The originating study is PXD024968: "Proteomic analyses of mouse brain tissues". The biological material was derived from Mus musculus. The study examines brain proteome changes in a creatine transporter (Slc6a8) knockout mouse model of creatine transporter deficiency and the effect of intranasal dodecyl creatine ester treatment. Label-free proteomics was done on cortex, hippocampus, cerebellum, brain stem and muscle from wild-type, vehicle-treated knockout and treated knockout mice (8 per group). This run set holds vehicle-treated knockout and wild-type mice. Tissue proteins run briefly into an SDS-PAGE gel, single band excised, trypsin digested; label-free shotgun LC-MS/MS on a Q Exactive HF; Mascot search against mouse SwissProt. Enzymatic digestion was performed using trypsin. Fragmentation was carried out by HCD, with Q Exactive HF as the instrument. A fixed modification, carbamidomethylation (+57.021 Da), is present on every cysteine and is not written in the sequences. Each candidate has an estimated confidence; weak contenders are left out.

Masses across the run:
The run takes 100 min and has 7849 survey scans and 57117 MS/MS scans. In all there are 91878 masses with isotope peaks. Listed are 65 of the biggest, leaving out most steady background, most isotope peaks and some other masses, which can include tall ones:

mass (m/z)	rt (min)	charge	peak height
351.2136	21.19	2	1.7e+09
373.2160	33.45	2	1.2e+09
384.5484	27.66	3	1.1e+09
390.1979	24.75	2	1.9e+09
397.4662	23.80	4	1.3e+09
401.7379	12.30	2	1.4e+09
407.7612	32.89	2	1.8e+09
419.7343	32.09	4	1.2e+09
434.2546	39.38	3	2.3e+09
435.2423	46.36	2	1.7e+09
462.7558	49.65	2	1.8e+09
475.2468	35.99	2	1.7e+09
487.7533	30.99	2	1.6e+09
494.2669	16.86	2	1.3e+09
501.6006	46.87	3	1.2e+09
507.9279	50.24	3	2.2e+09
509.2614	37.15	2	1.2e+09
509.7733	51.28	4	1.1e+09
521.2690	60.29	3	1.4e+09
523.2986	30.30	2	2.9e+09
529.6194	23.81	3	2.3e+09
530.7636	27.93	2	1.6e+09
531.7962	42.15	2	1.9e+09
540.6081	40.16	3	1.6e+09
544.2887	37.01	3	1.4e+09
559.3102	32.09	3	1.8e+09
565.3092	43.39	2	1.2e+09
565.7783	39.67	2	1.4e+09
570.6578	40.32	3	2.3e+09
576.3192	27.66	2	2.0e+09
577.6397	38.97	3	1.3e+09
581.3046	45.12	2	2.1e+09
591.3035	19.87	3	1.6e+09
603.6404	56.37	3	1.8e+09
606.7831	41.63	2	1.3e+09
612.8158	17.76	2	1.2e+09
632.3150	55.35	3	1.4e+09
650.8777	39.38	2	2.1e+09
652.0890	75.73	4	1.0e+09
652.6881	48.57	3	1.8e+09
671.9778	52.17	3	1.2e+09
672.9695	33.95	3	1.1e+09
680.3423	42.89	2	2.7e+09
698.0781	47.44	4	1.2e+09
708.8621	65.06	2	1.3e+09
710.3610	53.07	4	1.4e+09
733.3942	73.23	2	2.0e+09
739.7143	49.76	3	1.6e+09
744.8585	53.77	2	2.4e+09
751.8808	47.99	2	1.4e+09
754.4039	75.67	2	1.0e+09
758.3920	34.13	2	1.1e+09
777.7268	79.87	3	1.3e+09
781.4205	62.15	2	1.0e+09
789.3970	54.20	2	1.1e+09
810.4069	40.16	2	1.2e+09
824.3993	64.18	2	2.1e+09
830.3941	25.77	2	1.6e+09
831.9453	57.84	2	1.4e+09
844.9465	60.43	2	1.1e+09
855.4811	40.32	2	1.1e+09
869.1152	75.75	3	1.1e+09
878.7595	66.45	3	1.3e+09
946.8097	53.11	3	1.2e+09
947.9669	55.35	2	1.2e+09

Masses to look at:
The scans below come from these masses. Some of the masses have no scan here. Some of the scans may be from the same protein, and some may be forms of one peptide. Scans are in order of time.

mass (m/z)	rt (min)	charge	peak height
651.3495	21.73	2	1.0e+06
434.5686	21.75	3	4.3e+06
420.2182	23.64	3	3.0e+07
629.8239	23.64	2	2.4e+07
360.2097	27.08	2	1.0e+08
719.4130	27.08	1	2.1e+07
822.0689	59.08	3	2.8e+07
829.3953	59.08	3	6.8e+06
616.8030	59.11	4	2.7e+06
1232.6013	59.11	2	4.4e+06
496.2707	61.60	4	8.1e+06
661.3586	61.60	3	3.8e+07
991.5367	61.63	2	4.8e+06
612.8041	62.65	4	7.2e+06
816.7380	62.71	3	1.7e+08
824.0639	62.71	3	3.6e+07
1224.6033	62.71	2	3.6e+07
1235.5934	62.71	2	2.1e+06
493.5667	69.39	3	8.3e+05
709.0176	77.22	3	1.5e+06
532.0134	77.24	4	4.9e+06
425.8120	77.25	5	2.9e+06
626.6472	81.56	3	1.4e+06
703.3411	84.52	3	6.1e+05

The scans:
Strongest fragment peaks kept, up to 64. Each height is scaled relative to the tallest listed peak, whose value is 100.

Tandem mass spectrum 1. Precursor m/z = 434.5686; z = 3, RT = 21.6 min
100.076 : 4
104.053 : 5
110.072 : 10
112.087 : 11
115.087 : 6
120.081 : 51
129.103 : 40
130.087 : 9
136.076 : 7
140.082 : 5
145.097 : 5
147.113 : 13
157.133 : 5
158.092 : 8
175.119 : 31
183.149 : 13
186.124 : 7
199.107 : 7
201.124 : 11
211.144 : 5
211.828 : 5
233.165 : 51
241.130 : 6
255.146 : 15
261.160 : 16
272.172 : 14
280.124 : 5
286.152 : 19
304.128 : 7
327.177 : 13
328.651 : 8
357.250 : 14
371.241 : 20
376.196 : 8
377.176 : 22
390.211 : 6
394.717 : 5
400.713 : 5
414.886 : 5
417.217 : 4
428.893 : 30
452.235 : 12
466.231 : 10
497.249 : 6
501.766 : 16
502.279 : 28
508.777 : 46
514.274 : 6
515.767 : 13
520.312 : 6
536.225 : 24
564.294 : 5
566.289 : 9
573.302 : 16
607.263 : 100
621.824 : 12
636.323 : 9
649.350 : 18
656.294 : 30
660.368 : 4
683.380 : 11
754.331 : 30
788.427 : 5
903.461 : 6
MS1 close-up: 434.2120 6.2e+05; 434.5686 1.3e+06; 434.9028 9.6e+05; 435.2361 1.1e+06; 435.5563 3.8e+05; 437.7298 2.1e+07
Annotation: 104.053 immonium M, 112.087 immonium R-17, 120.081 immonium F, 158.092 y(1)-17, 175.119 y(1), 186.124 y(3)^2+, 255.146 y(2)-17, 272.172 y(2), 286.152 b(2), 327.177 b(5)^2+, 371.241 y(3), 394.717 y(6)-17^2+, 400.713 b(6)^2+, 428.893 p-17^3+, 466.231 b(7)^2+, 497.249 b(4), 502.279 y(4), 508.777 y(8)^2+, 515.767 b(8)^2+, 564.294 b(9)^2+, 573.302 y(9)^2+, 636.323 b(5)-17, 649.350 y(5), 788.427 y(6)-17
Likeliest peptide: REPNRFMVPR 99%
Protein: Glycogen phosphorylase, muscle form (Pygm, Q9WUB3)

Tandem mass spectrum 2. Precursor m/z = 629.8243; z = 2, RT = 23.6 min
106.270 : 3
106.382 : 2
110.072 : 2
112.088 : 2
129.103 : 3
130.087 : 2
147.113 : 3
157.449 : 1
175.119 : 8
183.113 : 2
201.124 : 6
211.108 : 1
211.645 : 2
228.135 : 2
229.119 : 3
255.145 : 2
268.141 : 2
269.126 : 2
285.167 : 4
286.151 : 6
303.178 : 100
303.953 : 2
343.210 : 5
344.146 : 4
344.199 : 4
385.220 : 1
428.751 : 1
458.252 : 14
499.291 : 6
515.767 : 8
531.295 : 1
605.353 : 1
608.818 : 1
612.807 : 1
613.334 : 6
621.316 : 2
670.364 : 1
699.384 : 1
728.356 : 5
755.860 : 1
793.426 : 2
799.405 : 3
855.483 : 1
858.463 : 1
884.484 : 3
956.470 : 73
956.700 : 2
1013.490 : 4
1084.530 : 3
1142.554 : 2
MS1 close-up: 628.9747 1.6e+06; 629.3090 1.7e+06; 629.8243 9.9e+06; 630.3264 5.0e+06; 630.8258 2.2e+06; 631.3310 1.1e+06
Annotation: 112.088 immonium R-17, 175.119 y(1), 201.124 a(2), 211.108 b(2)-18, 229.119 b(2), 285.167 y(2)-18, 286.151 y(2)-17, 303.178 y(2), 344.146 b(3), 344.199 y(5)^2+, 385.220 int. VER, 458.252 y(7)^2+, 515.767 y(8)^2+, 531.295 y(4), 621.316 p-17^2+, 670.364 y(5)-17, 728.356 b(6), 799.405 y(6)-17, 956.470 b(8), 1084.530 b(9), 1142.554 y(9)-17
Likeliest peptide: VEDVERLDQR 99%
Protein: Glycogen phosphorylase, muscle form (Pygm, Q9WUB3)

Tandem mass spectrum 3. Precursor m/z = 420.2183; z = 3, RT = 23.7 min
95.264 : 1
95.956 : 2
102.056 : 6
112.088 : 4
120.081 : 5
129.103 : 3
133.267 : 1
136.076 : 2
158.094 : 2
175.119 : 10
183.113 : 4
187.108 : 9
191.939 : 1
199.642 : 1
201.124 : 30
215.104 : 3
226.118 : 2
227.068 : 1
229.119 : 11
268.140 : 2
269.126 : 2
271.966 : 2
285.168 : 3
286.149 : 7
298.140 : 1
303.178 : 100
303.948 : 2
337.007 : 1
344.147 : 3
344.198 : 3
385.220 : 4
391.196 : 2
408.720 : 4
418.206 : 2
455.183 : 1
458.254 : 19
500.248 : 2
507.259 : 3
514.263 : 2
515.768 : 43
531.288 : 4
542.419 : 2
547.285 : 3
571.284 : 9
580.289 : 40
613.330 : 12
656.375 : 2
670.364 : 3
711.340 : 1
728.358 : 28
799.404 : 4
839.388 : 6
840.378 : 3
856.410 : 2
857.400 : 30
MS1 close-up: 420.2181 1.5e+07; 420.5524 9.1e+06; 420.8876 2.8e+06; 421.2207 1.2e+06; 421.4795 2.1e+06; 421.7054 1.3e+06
Same neutral mass as scan 2, at another charge and at about the same time. Recurring here: that scan's b(3), b(6), y(1), y(2), y(4), y(5)^2+, y(7)^2+ and y(8)^2+.
Annotation: 102.056 immonium E, 112.088 immonium R-17, 158.094 y(1)-17, 175.119 y(1), 187.108 int. DV-28, 201.124 a(2), 215.104 int. DV, 229.119 b(2), 285.168 y(2)-18, 286.149 y(2)-17, 303.178 y(2), 344.147 b(3), 344.198 y(5)^2+, 385.220 int. VER, 408.720 y(6)^2+, 418.206 y(3), 458.254 y(7)^2+, 500.248 int. DVER, 507.259 y(8)-17^2+, 514.263 y(4)-17, 515.768 y(8)^2+, 531.288 y(4), 571.284 y(9)-18^2+, 580.289 y(9)^2+, 670.364 y(5)-17, 728.358 b(6), 799.404 y(6)-17
Likeliest peptide: VEDVERLDQR 99%
Protein: Glycogen phosphorylase, muscle form (Pygm, Q9WUB3)

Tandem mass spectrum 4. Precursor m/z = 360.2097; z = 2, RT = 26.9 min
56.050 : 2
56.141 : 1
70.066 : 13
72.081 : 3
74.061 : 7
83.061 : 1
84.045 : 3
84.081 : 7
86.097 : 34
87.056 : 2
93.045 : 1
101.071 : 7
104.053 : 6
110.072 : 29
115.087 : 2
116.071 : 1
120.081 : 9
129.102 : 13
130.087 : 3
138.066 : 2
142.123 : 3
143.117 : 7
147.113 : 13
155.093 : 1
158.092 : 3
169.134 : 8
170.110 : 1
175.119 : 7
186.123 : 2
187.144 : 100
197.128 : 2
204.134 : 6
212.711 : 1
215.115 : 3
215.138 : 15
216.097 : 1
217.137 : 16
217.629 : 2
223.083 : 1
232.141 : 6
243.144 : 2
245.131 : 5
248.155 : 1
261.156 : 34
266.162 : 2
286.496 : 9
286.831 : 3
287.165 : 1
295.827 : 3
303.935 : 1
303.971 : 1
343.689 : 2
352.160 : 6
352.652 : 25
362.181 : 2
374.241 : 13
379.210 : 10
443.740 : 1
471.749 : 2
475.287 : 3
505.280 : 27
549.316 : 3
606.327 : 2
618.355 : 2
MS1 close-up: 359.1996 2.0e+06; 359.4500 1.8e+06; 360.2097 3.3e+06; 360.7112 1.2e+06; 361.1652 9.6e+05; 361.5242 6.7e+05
Annotation: 74.061 a(1), 84.081 immonium K-17, 86.097 immonium L/I, 104.053 immonium M, 129.102 y(1)-18, 130.087 y(1)-17, 147.113 y(1), 186.123 y(2)-18, 187.144 a(2), 197.128 b(2)-18, 204.134 y(2), 215.138 b(2), 217.137 int. IM-28, 243.144 y(3)-18, 245.131 int. IM, 261.156 y(3), 374.241 y(4), 505.280 y(5)
Likeliest peptide: TIMIGGK 99%
Protein: Glycogen phosphorylase, muscle form (Pygm, Q9WUB3)

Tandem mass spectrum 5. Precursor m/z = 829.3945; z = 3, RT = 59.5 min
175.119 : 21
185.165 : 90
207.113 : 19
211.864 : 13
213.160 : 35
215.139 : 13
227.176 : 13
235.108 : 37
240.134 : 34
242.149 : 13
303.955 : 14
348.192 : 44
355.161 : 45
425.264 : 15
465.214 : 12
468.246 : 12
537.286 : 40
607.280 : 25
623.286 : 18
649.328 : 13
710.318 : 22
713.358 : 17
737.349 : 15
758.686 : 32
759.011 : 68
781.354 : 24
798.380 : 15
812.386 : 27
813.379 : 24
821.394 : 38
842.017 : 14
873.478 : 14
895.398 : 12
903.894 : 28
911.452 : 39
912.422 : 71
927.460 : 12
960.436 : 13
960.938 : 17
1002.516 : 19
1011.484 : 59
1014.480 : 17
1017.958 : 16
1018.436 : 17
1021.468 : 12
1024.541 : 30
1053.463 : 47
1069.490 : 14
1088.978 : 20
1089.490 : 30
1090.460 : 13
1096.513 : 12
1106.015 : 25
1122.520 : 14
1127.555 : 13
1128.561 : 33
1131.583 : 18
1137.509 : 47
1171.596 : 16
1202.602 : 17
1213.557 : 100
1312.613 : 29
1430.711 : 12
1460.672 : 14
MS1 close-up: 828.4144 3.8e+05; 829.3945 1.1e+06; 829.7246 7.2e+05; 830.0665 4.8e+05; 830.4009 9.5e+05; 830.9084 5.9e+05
Annotation: 185.165 a(2), 213.160 b(2), 240.134 int. PAA, 355.161 int. PAAD, 465.214 y(4), 468.246 int. PAADL, 623.286 y(6), 710.318 y(7), 781.354 y(8), 895.398 y(18)-17^2+, 903.894 y(18)^2+, 960.436 y(19)^2+, 960.938 y(19)^2+ isotope, 1017.958 y(20)^2+, 1021.468 y(21)-64^2+, 1024.541 b(10), 1053.463 y(21)^2+, 1088.978 y(22)^2+, 1090.460 y(11), 1137.509 y(23)^2+
Likeliest peptide: VIPAADLSEQISTAGTEASGTGNM[Oxidation]K and a sodium ion in place of a proton (+21.982 Da), position not fixed by the fragments 90%
Protein: Glycogen phosphorylase, muscle form (Pygm, Q9WUB3)

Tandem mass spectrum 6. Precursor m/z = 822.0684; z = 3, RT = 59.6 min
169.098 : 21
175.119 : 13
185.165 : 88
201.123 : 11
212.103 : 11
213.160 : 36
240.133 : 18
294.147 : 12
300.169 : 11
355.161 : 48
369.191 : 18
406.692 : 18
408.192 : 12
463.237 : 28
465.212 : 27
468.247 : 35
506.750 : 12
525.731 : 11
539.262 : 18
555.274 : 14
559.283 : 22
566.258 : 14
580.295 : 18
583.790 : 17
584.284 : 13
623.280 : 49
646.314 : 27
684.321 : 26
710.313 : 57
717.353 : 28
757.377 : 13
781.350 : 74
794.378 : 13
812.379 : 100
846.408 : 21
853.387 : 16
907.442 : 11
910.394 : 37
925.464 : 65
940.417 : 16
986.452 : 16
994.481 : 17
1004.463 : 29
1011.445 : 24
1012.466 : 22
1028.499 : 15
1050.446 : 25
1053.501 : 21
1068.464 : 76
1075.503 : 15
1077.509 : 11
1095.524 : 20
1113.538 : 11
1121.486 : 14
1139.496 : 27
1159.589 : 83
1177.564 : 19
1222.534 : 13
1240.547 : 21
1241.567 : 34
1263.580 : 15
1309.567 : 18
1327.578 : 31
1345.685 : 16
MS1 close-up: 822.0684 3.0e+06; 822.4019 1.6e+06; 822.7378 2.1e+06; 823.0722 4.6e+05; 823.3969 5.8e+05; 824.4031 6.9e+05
Relative to scan 5, this peptide measures about 21.98 Da lighter. Recurring here: that scan's b(2), y(4), y(6), y(7) and y(8). Moved by the same mass: that scan's y(11) to 1068.464.
Annotation: 185.165 a(2), 213.160 b(2), 240.133 int. PAA, 294.147 y(2), 355.161 int. PAAD, 408.192 y(3), 465.212 y(4), 468.247 int. PAADL, 525.731 y(11)-18^2+, 555.274 int. PAADLS, 559.283 y(6)-64, 566.258 y(5), 623.280 y(6), 646.314 y(7)-64, 710.313 y(7), 717.353 y(8)-64, 781.350 y(8), 910.394 y(9), 1004.463 y(11)-64, 1011.445 y(10), 1050.446 y(11)-18, 1068.464 y(11), 1075.503 y(12)-64, 1121.486 y(12)-18, 1139.496 y(12), 1222.534 y(13)-18, 1240.547 y(13), 1263.580 y(14)-64, 1309.567 y(14)-18, 1327.578 y(14)
Likeliest peptide: VIPAADLSEQISTAGTEASGTGNM[Oxidation]K 99%
Protein: Glycogen phosphorylase, muscle form (Pygm, Q9WUB3)

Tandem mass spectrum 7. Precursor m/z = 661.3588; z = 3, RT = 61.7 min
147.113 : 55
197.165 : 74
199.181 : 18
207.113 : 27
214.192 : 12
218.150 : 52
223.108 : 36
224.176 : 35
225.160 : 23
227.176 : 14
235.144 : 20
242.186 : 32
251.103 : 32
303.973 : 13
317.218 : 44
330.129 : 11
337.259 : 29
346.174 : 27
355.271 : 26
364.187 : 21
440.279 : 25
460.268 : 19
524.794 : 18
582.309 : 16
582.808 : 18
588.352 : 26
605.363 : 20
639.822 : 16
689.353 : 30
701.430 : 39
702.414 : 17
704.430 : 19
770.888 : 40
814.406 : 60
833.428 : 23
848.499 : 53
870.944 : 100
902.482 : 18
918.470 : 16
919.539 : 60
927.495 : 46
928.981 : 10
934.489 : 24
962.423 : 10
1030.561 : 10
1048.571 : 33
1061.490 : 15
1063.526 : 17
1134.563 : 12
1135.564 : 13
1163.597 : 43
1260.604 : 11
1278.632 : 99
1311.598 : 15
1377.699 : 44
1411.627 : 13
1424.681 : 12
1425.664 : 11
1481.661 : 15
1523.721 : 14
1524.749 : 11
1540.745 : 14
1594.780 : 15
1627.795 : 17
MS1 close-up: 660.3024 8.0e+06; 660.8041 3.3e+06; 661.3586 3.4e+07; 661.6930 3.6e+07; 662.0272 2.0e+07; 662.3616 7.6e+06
Annotation: 147.113 y(1), 199.181 int. LL-28, 214.192 a(2), 218.150 y(2), 223.108 int. SY-28, 224.176 b(2)-18, 225.160 b(2)-17, 227.176 int. LL, 242.186 b(2), 251.103 int. SY, 317.218 y(3), 330.129 int. VDD, 337.259 b(3)-18, 346.174 int. LSY-18, 355.271 b(3), 364.187 int. LSY, 460.268 y(8)^2+, 524.794 y(9)^2+, 582.309 y(10)^2+, 582.808 y(10)^2+ isotope, 588.352 y(5), 605.363 b(5), 639.822 y(11)^2+, 689.353 y(12)^2+, 701.430 y(6), 704.430 b(6), 770.888 y(13)^2+, 814.406 y(14)^2+, 833.428 b(14)^2+, 848.499 y(7), 870.944 y(15)^2+, 918.470 b(16)^2+, 919.539 y(8), 927.495 y(16)^2+, 934.489 b(8), 1030.561 y(9)-18, 1048.571 y(9), 1063.526 b(9), 1134.563 b(10), 1135.564 b(10) isotope, 1163.597 y(10), 1260.604 y(11)-18, 1278.632 y(11), 1377.699 y(12), 1523.721 y(13)-17, 1540.745 y(13), 1627.795 y(14)
Likeliest peptide: KLLSYVDDEAFIRDVAK 99%
Protein: Glycogen phosphorylase, muscle form (Pygm, Q9WUB3)

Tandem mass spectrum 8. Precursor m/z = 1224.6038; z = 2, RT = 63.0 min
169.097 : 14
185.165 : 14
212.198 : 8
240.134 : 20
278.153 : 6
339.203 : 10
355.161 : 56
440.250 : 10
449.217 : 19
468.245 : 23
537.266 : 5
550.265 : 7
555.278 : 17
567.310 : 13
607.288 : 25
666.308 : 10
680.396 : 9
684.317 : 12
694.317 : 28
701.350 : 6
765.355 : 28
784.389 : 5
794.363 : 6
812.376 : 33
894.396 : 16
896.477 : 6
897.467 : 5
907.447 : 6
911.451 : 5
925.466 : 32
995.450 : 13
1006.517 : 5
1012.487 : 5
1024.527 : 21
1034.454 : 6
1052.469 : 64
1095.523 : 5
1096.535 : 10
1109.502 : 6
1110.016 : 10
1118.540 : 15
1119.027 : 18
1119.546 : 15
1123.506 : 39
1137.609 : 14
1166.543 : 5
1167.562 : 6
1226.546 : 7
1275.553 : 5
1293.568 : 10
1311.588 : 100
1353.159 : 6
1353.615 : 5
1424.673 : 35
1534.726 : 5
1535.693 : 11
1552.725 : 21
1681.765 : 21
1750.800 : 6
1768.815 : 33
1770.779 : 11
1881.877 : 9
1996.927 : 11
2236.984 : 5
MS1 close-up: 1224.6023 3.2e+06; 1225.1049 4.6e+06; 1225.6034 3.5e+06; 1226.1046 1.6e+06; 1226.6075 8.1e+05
Against scan 6, this peptide measures about 15.99 Da lighter. Shifted by that mass: that scan's y(2) to 278.153, y(4) to 449.217, y(5) to 550.265, y(6) to 607.288, y(7) to 694.317.
Annotation: 169.097 int. PA, 185.165 a(2), 240.134 int. PAA, 278.153 y(2), 355.161 int. PAAD, 449.217 y(4), 468.245 int. PAADL, 550.265 y(5), 555.278 int. PAADLS, 567.310 b(6), 607.288 y(6), 680.396 b(7), 694.317 y(7), 765.355 y(8), 894.396 y(9), 896.477 b(9), 995.450 y(10), 1006.517 b(10)-18, 1024.527 b(10), 1034.454 y(11)-18, 1052.469 y(11), 1109.502 y(23)-18^2+, 1110.016 y(23)-17^2+, 1118.540 y(23)^2+, 1123.506 y(12), 1137.609 b(11), 1166.543 y(24)-17^2+, 1293.568 y(14)-18, 1311.588 y(14), 1424.673 y(15), 1534.726 y(16)-18, 1535.693 y(16)-17, 1552.725 y(16), 1681.765 y(17), 1750.800 y(18)-18, 1768.815 y(18), 1881.877 y(19), 1996.927 y(20)
Likeliest peptide: VIPAADLSEQISTAGTEASGTGNMK 99%
Protein: Glycogen phosphorylase, muscle form (Pygm, Q9WUB3)

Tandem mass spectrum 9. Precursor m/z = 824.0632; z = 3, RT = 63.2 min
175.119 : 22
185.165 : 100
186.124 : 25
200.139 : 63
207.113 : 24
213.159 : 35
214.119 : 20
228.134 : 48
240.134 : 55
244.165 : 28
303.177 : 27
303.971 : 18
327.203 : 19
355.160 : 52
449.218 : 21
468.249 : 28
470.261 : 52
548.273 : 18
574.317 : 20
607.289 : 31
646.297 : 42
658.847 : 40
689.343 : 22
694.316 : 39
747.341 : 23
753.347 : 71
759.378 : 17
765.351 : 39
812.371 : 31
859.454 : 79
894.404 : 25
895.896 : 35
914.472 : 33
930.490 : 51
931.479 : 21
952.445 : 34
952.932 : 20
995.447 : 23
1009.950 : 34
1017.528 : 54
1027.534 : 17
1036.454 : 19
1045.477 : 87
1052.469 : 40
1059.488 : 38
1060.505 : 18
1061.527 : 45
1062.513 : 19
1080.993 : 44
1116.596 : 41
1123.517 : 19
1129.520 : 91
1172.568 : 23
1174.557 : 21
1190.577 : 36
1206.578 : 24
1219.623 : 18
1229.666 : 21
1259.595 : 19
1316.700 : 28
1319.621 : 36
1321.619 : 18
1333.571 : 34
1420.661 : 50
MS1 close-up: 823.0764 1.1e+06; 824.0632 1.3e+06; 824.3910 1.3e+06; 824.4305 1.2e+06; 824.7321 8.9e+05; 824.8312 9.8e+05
Relative to scan 5, this peptide measures about 15.99 Da lighter. Shared peaks include scan 5's b(2). Moved by the same mass, divided by the ion's charge: scan 5's y(4) to 449.218, y(6) to 607.289, y(7) to 694.316, y(8) to 765.351, y(18)^2+ to 895.896.
Annotation: 185.165 a(2), 213.159 b(2), 240.134 int. PAA, 355.160 int. PAAD, 449.218 y(4), 468.249 int. PAADL, 607.289 y(6), 694.316 y(7), 747.341 y(8)-18, 753.347 y(23)^3+, 765.351 y(8), 894.404 y(9), 895.896 y(18)^2+, 952.445 y(19)^2+, 995.447 y(10), 1009.950 y(20)^2+, 1036.454 y(21)-18^2+, 1045.477 y(21)^2+, 1052.469 y(11), 1080.993 y(22)^2+, 1123.517 y(12), 1129.520 y(23)^2+
Likeliest peptide: VIPAADLSEQISTAGTEASGTGNMK and a sodium ion in place of a proton (+21.982 Da), position not fixed by the fragments 90%
Protein: Glycogen phosphorylase, muscle form (Pygm, Q9WUB3)

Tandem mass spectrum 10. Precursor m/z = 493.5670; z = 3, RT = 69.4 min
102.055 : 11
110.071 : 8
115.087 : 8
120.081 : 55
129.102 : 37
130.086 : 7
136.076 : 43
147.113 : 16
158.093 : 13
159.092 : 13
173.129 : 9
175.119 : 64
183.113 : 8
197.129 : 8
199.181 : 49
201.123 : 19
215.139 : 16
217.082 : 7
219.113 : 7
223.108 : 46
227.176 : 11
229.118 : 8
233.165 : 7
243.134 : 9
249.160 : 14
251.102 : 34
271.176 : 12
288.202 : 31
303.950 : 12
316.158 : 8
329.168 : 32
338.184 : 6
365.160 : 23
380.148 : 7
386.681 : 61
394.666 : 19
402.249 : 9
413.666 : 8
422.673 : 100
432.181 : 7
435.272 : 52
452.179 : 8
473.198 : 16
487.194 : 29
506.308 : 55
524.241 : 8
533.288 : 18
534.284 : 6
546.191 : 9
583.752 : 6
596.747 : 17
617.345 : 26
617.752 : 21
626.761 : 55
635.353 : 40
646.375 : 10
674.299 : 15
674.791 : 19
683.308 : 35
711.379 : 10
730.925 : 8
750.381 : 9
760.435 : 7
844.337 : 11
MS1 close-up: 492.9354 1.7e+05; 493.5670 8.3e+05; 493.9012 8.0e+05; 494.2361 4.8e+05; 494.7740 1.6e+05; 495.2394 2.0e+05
Annotation: 102.055 immonium E, 120.081 immonium F, 136.076 immonium Y, 158.093 y(1)-17, 173.129 int. LS-28, 175.119 y(1), 183.113 int. LS-18, 199.181 a(2), 201.123 int. LS, 219.113 int. AF, 223.108 int. SY-28, 227.176 b(2), 251.102 int. SY, 271.176 y(2)-17, 288.202 y(2), 435.272 y(3), 452.179 y(7)^2+, 506.308 y(4), 617.345 y(5)-18, 617.752 y(10)-18^2+, 626.761 y(10)^2+, 635.353 y(5), 674.299 y(11)-18^2+, 674.791 y(11)-17^2+, 683.308 y(11)^2+, 750.381 y(6), 844.337 b(7)
Likeliest peptide: LLSYVDDEAFIR, carrying a calcium ion in place of two protons (+37.947 Da) at an undetermined site 90%
Protein: Glycogen phosphorylase, muscle form (Pygm, Q9WUB3)

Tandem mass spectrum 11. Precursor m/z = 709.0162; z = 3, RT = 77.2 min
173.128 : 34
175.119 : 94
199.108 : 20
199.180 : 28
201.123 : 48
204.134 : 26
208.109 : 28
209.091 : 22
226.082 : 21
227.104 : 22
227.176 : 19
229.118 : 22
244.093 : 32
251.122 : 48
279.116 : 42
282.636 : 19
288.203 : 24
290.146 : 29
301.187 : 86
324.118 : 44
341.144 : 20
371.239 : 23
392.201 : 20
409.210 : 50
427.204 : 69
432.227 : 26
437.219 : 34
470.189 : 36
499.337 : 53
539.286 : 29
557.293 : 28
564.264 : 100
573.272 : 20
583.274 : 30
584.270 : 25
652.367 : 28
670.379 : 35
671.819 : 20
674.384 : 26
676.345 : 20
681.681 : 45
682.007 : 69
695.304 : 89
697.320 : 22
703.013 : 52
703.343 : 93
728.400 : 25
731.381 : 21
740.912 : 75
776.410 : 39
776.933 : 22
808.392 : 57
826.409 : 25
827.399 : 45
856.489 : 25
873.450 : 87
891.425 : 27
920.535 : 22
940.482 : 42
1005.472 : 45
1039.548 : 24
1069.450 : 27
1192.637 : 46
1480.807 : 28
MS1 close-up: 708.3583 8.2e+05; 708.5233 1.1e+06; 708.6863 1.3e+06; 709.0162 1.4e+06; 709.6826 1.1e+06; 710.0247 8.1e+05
Annotation: 175.119 y(1), 208.109 b(2)-18, 209.091 b(2)-17, 282.636 y(4)^2+, 290.146 y(2), 324.118 b(3)-17, 341.144 b(3), 427.204 y(3), 564.264 y(4), 584.270 b(5)-17, 695.304 y(5), 703.013 p-18^3+, 703.343 p-17^3+, 808.392 y(6), 826.409 b(7)-18, 827.399 b(7)-17, 891.425 y(7)-64, 940.482 b(8)-17, 1005.472 y(8)-64, 1039.548 b(9)-17
Likeliest peptide: QPDLFKDIVNM[Oxidation]LMHHDR 99%
Protein: Glycogen phosphorylase, muscle form (Pygm, Q9WUB3)
Probably mixed in: SGLGELILPENEPGSSIMPGK, charge 3, m/z 709.03; its peaks: 204.134 y(2), 301.187 y(3), 432.227 y(4), 557.293 b(6), 670.379 b(7), 873.450 y(9)

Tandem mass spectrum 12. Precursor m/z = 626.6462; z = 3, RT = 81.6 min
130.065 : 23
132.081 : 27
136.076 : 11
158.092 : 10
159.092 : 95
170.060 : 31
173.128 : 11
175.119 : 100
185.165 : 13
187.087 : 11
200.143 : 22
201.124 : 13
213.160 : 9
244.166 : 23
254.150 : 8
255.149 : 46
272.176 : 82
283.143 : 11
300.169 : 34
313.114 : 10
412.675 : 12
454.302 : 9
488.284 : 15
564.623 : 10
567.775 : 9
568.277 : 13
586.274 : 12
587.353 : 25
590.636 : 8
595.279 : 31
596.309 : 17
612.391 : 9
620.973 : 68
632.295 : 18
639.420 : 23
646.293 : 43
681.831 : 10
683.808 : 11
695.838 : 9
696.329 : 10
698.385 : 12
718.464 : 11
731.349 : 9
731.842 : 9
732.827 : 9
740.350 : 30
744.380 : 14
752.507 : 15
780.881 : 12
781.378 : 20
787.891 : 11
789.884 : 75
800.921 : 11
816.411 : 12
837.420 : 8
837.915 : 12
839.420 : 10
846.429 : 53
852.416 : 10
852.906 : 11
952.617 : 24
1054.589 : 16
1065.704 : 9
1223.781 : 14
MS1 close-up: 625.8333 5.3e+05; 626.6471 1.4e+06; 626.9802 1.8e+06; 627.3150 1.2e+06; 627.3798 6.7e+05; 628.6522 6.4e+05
Annotation: 158.092 y(1)-17, 159.092 immonium W, 175.119 y(1), 185.165 int. LV-28, 213.160 int. LV, 272.176 a(2), 300.169 b(2), 488.284 y(4), 564.623 y(15)^3+, 587.353 y(5), 595.279 y(11)-17^2+, 620.973 p-17^3+, 683.808 y(12)^2+, 731.349 y(13)-18^2+, 731.842 y(13)-17^2+, 740.350 y(13)^2+, 780.881 y(14)-18^2+, 781.378 y(14)-17^2+, 789.884 y(14)^2+, 837.420 y(15)-18^2+, 837.915 y(15)-17^2+, 846.429 y(15)^2+
Likeliest peptide: WLVLCNPGLAEVIAER with a calcium ion in place of two protons (+37.947 Da); the site is not settled 40%
Protein: Glycogen phosphorylase, muscle form (Pygm, Q9WUB3), if the peptide is right

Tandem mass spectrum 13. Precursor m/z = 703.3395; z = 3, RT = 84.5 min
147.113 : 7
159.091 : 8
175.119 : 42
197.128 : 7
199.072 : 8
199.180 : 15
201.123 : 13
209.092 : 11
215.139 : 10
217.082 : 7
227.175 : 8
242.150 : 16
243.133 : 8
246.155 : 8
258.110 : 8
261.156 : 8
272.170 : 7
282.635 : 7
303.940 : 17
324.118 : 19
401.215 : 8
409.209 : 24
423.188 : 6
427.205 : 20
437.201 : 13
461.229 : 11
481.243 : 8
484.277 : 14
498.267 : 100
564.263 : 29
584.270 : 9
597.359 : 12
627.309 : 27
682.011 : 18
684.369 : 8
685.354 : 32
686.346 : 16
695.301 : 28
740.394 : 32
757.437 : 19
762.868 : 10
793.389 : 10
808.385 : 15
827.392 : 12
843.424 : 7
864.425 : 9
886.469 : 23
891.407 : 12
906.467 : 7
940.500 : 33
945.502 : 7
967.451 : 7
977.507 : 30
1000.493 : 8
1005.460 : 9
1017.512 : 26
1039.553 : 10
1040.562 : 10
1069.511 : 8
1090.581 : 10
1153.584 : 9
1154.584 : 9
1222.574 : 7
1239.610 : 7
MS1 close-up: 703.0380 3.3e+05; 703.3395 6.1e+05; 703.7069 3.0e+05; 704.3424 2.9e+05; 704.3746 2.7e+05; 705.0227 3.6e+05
Against scan 11, the neutral mass is about 17.03 Da lighter. Recurring here: that scan's y(1), y(3), y(4), y(4)^2+, y(5) and y(6). Shifted by that mass: scan 11's b(3) to 324.118.
Annotation: 175.119 y(1), 209.092 b(2), 282.635 y(4)^2+, 324.118 b(3), 409.209 a(4), 427.205 y(3), 437.201 b(4), 564.263 y(4), 584.270 b(5), 682.011 p-64^3+, 695.301 y(5), 762.868 y(12)^2+, 808.385 y(6), 827.392 b(7), 967.451 b(16)^2+, 1005.460 y(8)-64, 1039.553 b(9), 1153.584 b(10), 1154.584 b(10) isotope
Likeliest peptide: [Gln->pyro-Glu]-QPDLFKDIVNM[Oxidation]LMHHDR 99%
Protein: Glycogen phosphorylase, muscle form (Pygm, Q9WUB3)
Probably mixed in: LLQEILENSESLLEPPER, charge 3, m/z 703.71; its peaks: 227.175 b(2), 401.215 y(3), 484.277 b(4), 498.267 y(4), 597.359 b(5), 627.309 y(5), 740.394 y(6), 1040.562 b(9)

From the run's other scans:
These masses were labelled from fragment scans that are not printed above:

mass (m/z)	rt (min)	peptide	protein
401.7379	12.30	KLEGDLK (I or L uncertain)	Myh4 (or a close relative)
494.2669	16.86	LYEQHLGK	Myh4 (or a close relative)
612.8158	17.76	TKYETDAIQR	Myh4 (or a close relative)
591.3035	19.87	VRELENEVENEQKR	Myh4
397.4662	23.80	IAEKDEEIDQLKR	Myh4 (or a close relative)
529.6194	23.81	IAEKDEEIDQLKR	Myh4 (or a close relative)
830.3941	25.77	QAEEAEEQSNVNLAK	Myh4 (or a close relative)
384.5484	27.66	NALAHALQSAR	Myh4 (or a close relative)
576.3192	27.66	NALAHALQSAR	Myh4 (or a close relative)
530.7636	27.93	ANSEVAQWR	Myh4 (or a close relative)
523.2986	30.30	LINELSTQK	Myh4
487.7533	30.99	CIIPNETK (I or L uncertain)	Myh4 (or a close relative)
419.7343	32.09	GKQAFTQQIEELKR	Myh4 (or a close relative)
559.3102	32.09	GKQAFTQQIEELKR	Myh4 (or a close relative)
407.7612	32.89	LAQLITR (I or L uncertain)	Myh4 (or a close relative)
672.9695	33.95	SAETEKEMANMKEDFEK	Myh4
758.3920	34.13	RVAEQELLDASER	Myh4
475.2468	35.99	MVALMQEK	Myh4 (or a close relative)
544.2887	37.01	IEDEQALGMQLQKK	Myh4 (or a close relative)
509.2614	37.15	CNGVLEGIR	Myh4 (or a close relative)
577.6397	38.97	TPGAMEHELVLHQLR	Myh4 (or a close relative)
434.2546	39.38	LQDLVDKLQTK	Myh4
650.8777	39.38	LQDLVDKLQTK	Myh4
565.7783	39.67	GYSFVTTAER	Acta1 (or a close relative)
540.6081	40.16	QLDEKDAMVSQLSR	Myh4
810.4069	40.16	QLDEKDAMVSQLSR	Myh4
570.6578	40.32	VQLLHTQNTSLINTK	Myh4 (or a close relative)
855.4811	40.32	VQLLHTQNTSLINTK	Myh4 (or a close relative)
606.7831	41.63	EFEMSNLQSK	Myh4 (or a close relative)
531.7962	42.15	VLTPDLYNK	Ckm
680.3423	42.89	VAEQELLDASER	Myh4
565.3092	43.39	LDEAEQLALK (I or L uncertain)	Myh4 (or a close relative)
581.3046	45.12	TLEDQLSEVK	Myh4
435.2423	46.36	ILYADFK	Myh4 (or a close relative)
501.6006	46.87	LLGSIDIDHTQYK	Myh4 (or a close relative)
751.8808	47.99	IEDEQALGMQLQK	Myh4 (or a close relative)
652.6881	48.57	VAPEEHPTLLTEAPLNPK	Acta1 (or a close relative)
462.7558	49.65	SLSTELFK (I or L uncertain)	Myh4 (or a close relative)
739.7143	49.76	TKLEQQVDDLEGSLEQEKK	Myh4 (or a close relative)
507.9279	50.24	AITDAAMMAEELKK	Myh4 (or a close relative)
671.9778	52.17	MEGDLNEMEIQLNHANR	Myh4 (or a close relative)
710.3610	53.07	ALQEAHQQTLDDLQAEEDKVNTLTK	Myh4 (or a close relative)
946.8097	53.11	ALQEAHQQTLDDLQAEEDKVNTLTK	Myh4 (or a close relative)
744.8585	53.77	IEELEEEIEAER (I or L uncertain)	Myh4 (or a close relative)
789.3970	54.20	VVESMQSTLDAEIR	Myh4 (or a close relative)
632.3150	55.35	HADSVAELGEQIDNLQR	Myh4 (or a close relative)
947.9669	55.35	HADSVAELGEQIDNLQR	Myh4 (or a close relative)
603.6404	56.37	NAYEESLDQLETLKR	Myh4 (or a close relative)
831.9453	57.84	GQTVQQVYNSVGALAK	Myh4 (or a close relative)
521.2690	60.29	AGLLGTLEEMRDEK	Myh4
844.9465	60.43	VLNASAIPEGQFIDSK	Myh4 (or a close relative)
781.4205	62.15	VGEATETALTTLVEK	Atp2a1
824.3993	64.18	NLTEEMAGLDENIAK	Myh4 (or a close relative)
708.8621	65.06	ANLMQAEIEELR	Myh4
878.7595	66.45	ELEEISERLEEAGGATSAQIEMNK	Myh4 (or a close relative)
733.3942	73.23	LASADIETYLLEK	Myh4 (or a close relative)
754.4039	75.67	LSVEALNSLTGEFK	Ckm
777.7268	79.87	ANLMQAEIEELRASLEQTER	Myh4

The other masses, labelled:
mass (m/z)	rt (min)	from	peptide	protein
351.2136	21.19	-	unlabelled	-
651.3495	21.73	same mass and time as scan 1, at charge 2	REPNRFMVPR	Pygm
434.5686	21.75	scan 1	REPNRFMVPR	Pygm
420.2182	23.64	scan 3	VEDVERLDQR	Pygm
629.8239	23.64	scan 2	VEDVERLDQR	Pygm
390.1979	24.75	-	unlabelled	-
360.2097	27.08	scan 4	TIMIGGK	Pygm
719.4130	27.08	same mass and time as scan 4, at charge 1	TIMIGGK	Pygm
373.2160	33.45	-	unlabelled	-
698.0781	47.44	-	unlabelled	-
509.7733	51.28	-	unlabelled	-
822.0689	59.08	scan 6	VIPAADLSEQISTAGTEASGTGNM[Oxidation]K	Pygm
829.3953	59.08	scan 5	VIPAADLSEQISTAGTEASGTGNM[Oxidation]K with a sodium ion in place of a proton (+21.982 Da) (unlocalised)	Pygm
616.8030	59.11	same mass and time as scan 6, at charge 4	VIPAADLSEQISTAGTEASGTGNM[Oxidation]K	Pygm
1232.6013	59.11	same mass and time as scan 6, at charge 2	VIPAADLSEQISTAGTEASGTGNM[Oxidation]K	Pygm
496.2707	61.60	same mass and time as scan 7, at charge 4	KLLSYVDDEAFIRDVAK	Pygm
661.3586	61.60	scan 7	KLLSYVDDEAFIRDVAK	Pygm
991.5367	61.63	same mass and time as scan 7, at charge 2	KLLSYVDDEAFIRDVAK	Pygm
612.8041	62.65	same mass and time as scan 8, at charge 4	VIPAADLSEQISTAGTEASGTGNMK	Pygm
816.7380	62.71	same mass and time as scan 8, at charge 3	VIPAADLSEQISTAGTEASGTGNMK	Pygm
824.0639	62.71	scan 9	VIPAADLSEQISTAGTEASGTGNMK plus a sodium ion in place of a proton (+21.982 Da), site not determined	Pygm
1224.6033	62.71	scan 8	VIPAADLSEQISTAGTEASGTGNMK	Pygm
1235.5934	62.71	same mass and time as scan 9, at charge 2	VIPAADLSEQISTAGTEASGTGNMK + a sodium ion in place of a proton (+21.982 Da) (site open)	Pygm
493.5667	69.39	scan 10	LLSYVDDEAFIR + a calcium ion in place of two protons (+37.947 Da) (site open)	Pygm
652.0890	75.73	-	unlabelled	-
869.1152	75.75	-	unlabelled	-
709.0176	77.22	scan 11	QPDLFKDIVNM[Oxidation]LMHHDR	Pygm
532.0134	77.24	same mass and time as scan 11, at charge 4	QPDLFKDIVNM[Oxidation]LMHHDR	Pygm
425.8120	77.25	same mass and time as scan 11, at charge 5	QPDLFKDIVNM[Oxidation]LMHHDR	Pygm
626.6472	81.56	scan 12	WLVLCNPGLAEVIAER + a calcium ion in place of two protons (+37.947 Da) (site open) (only a guess)	Pygm, if the peptide is right
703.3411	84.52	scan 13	[Gln->pyro-Glu]-QPDLFKDIVNM[Oxidation]LMHHDR	Pygm

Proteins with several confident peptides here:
- Scans 1, 2, 3, 4, 5, 6, 7, 8, 9, 10, 11 and 13: 7 peptides of Glycogen phosphorylase, muscle form (Pygm, Q9WUB3). These scans cover residues 521-537, 593-609, 657-681, 716-725 and 755-771 of its 842 residues. Scan 12 may belong here too.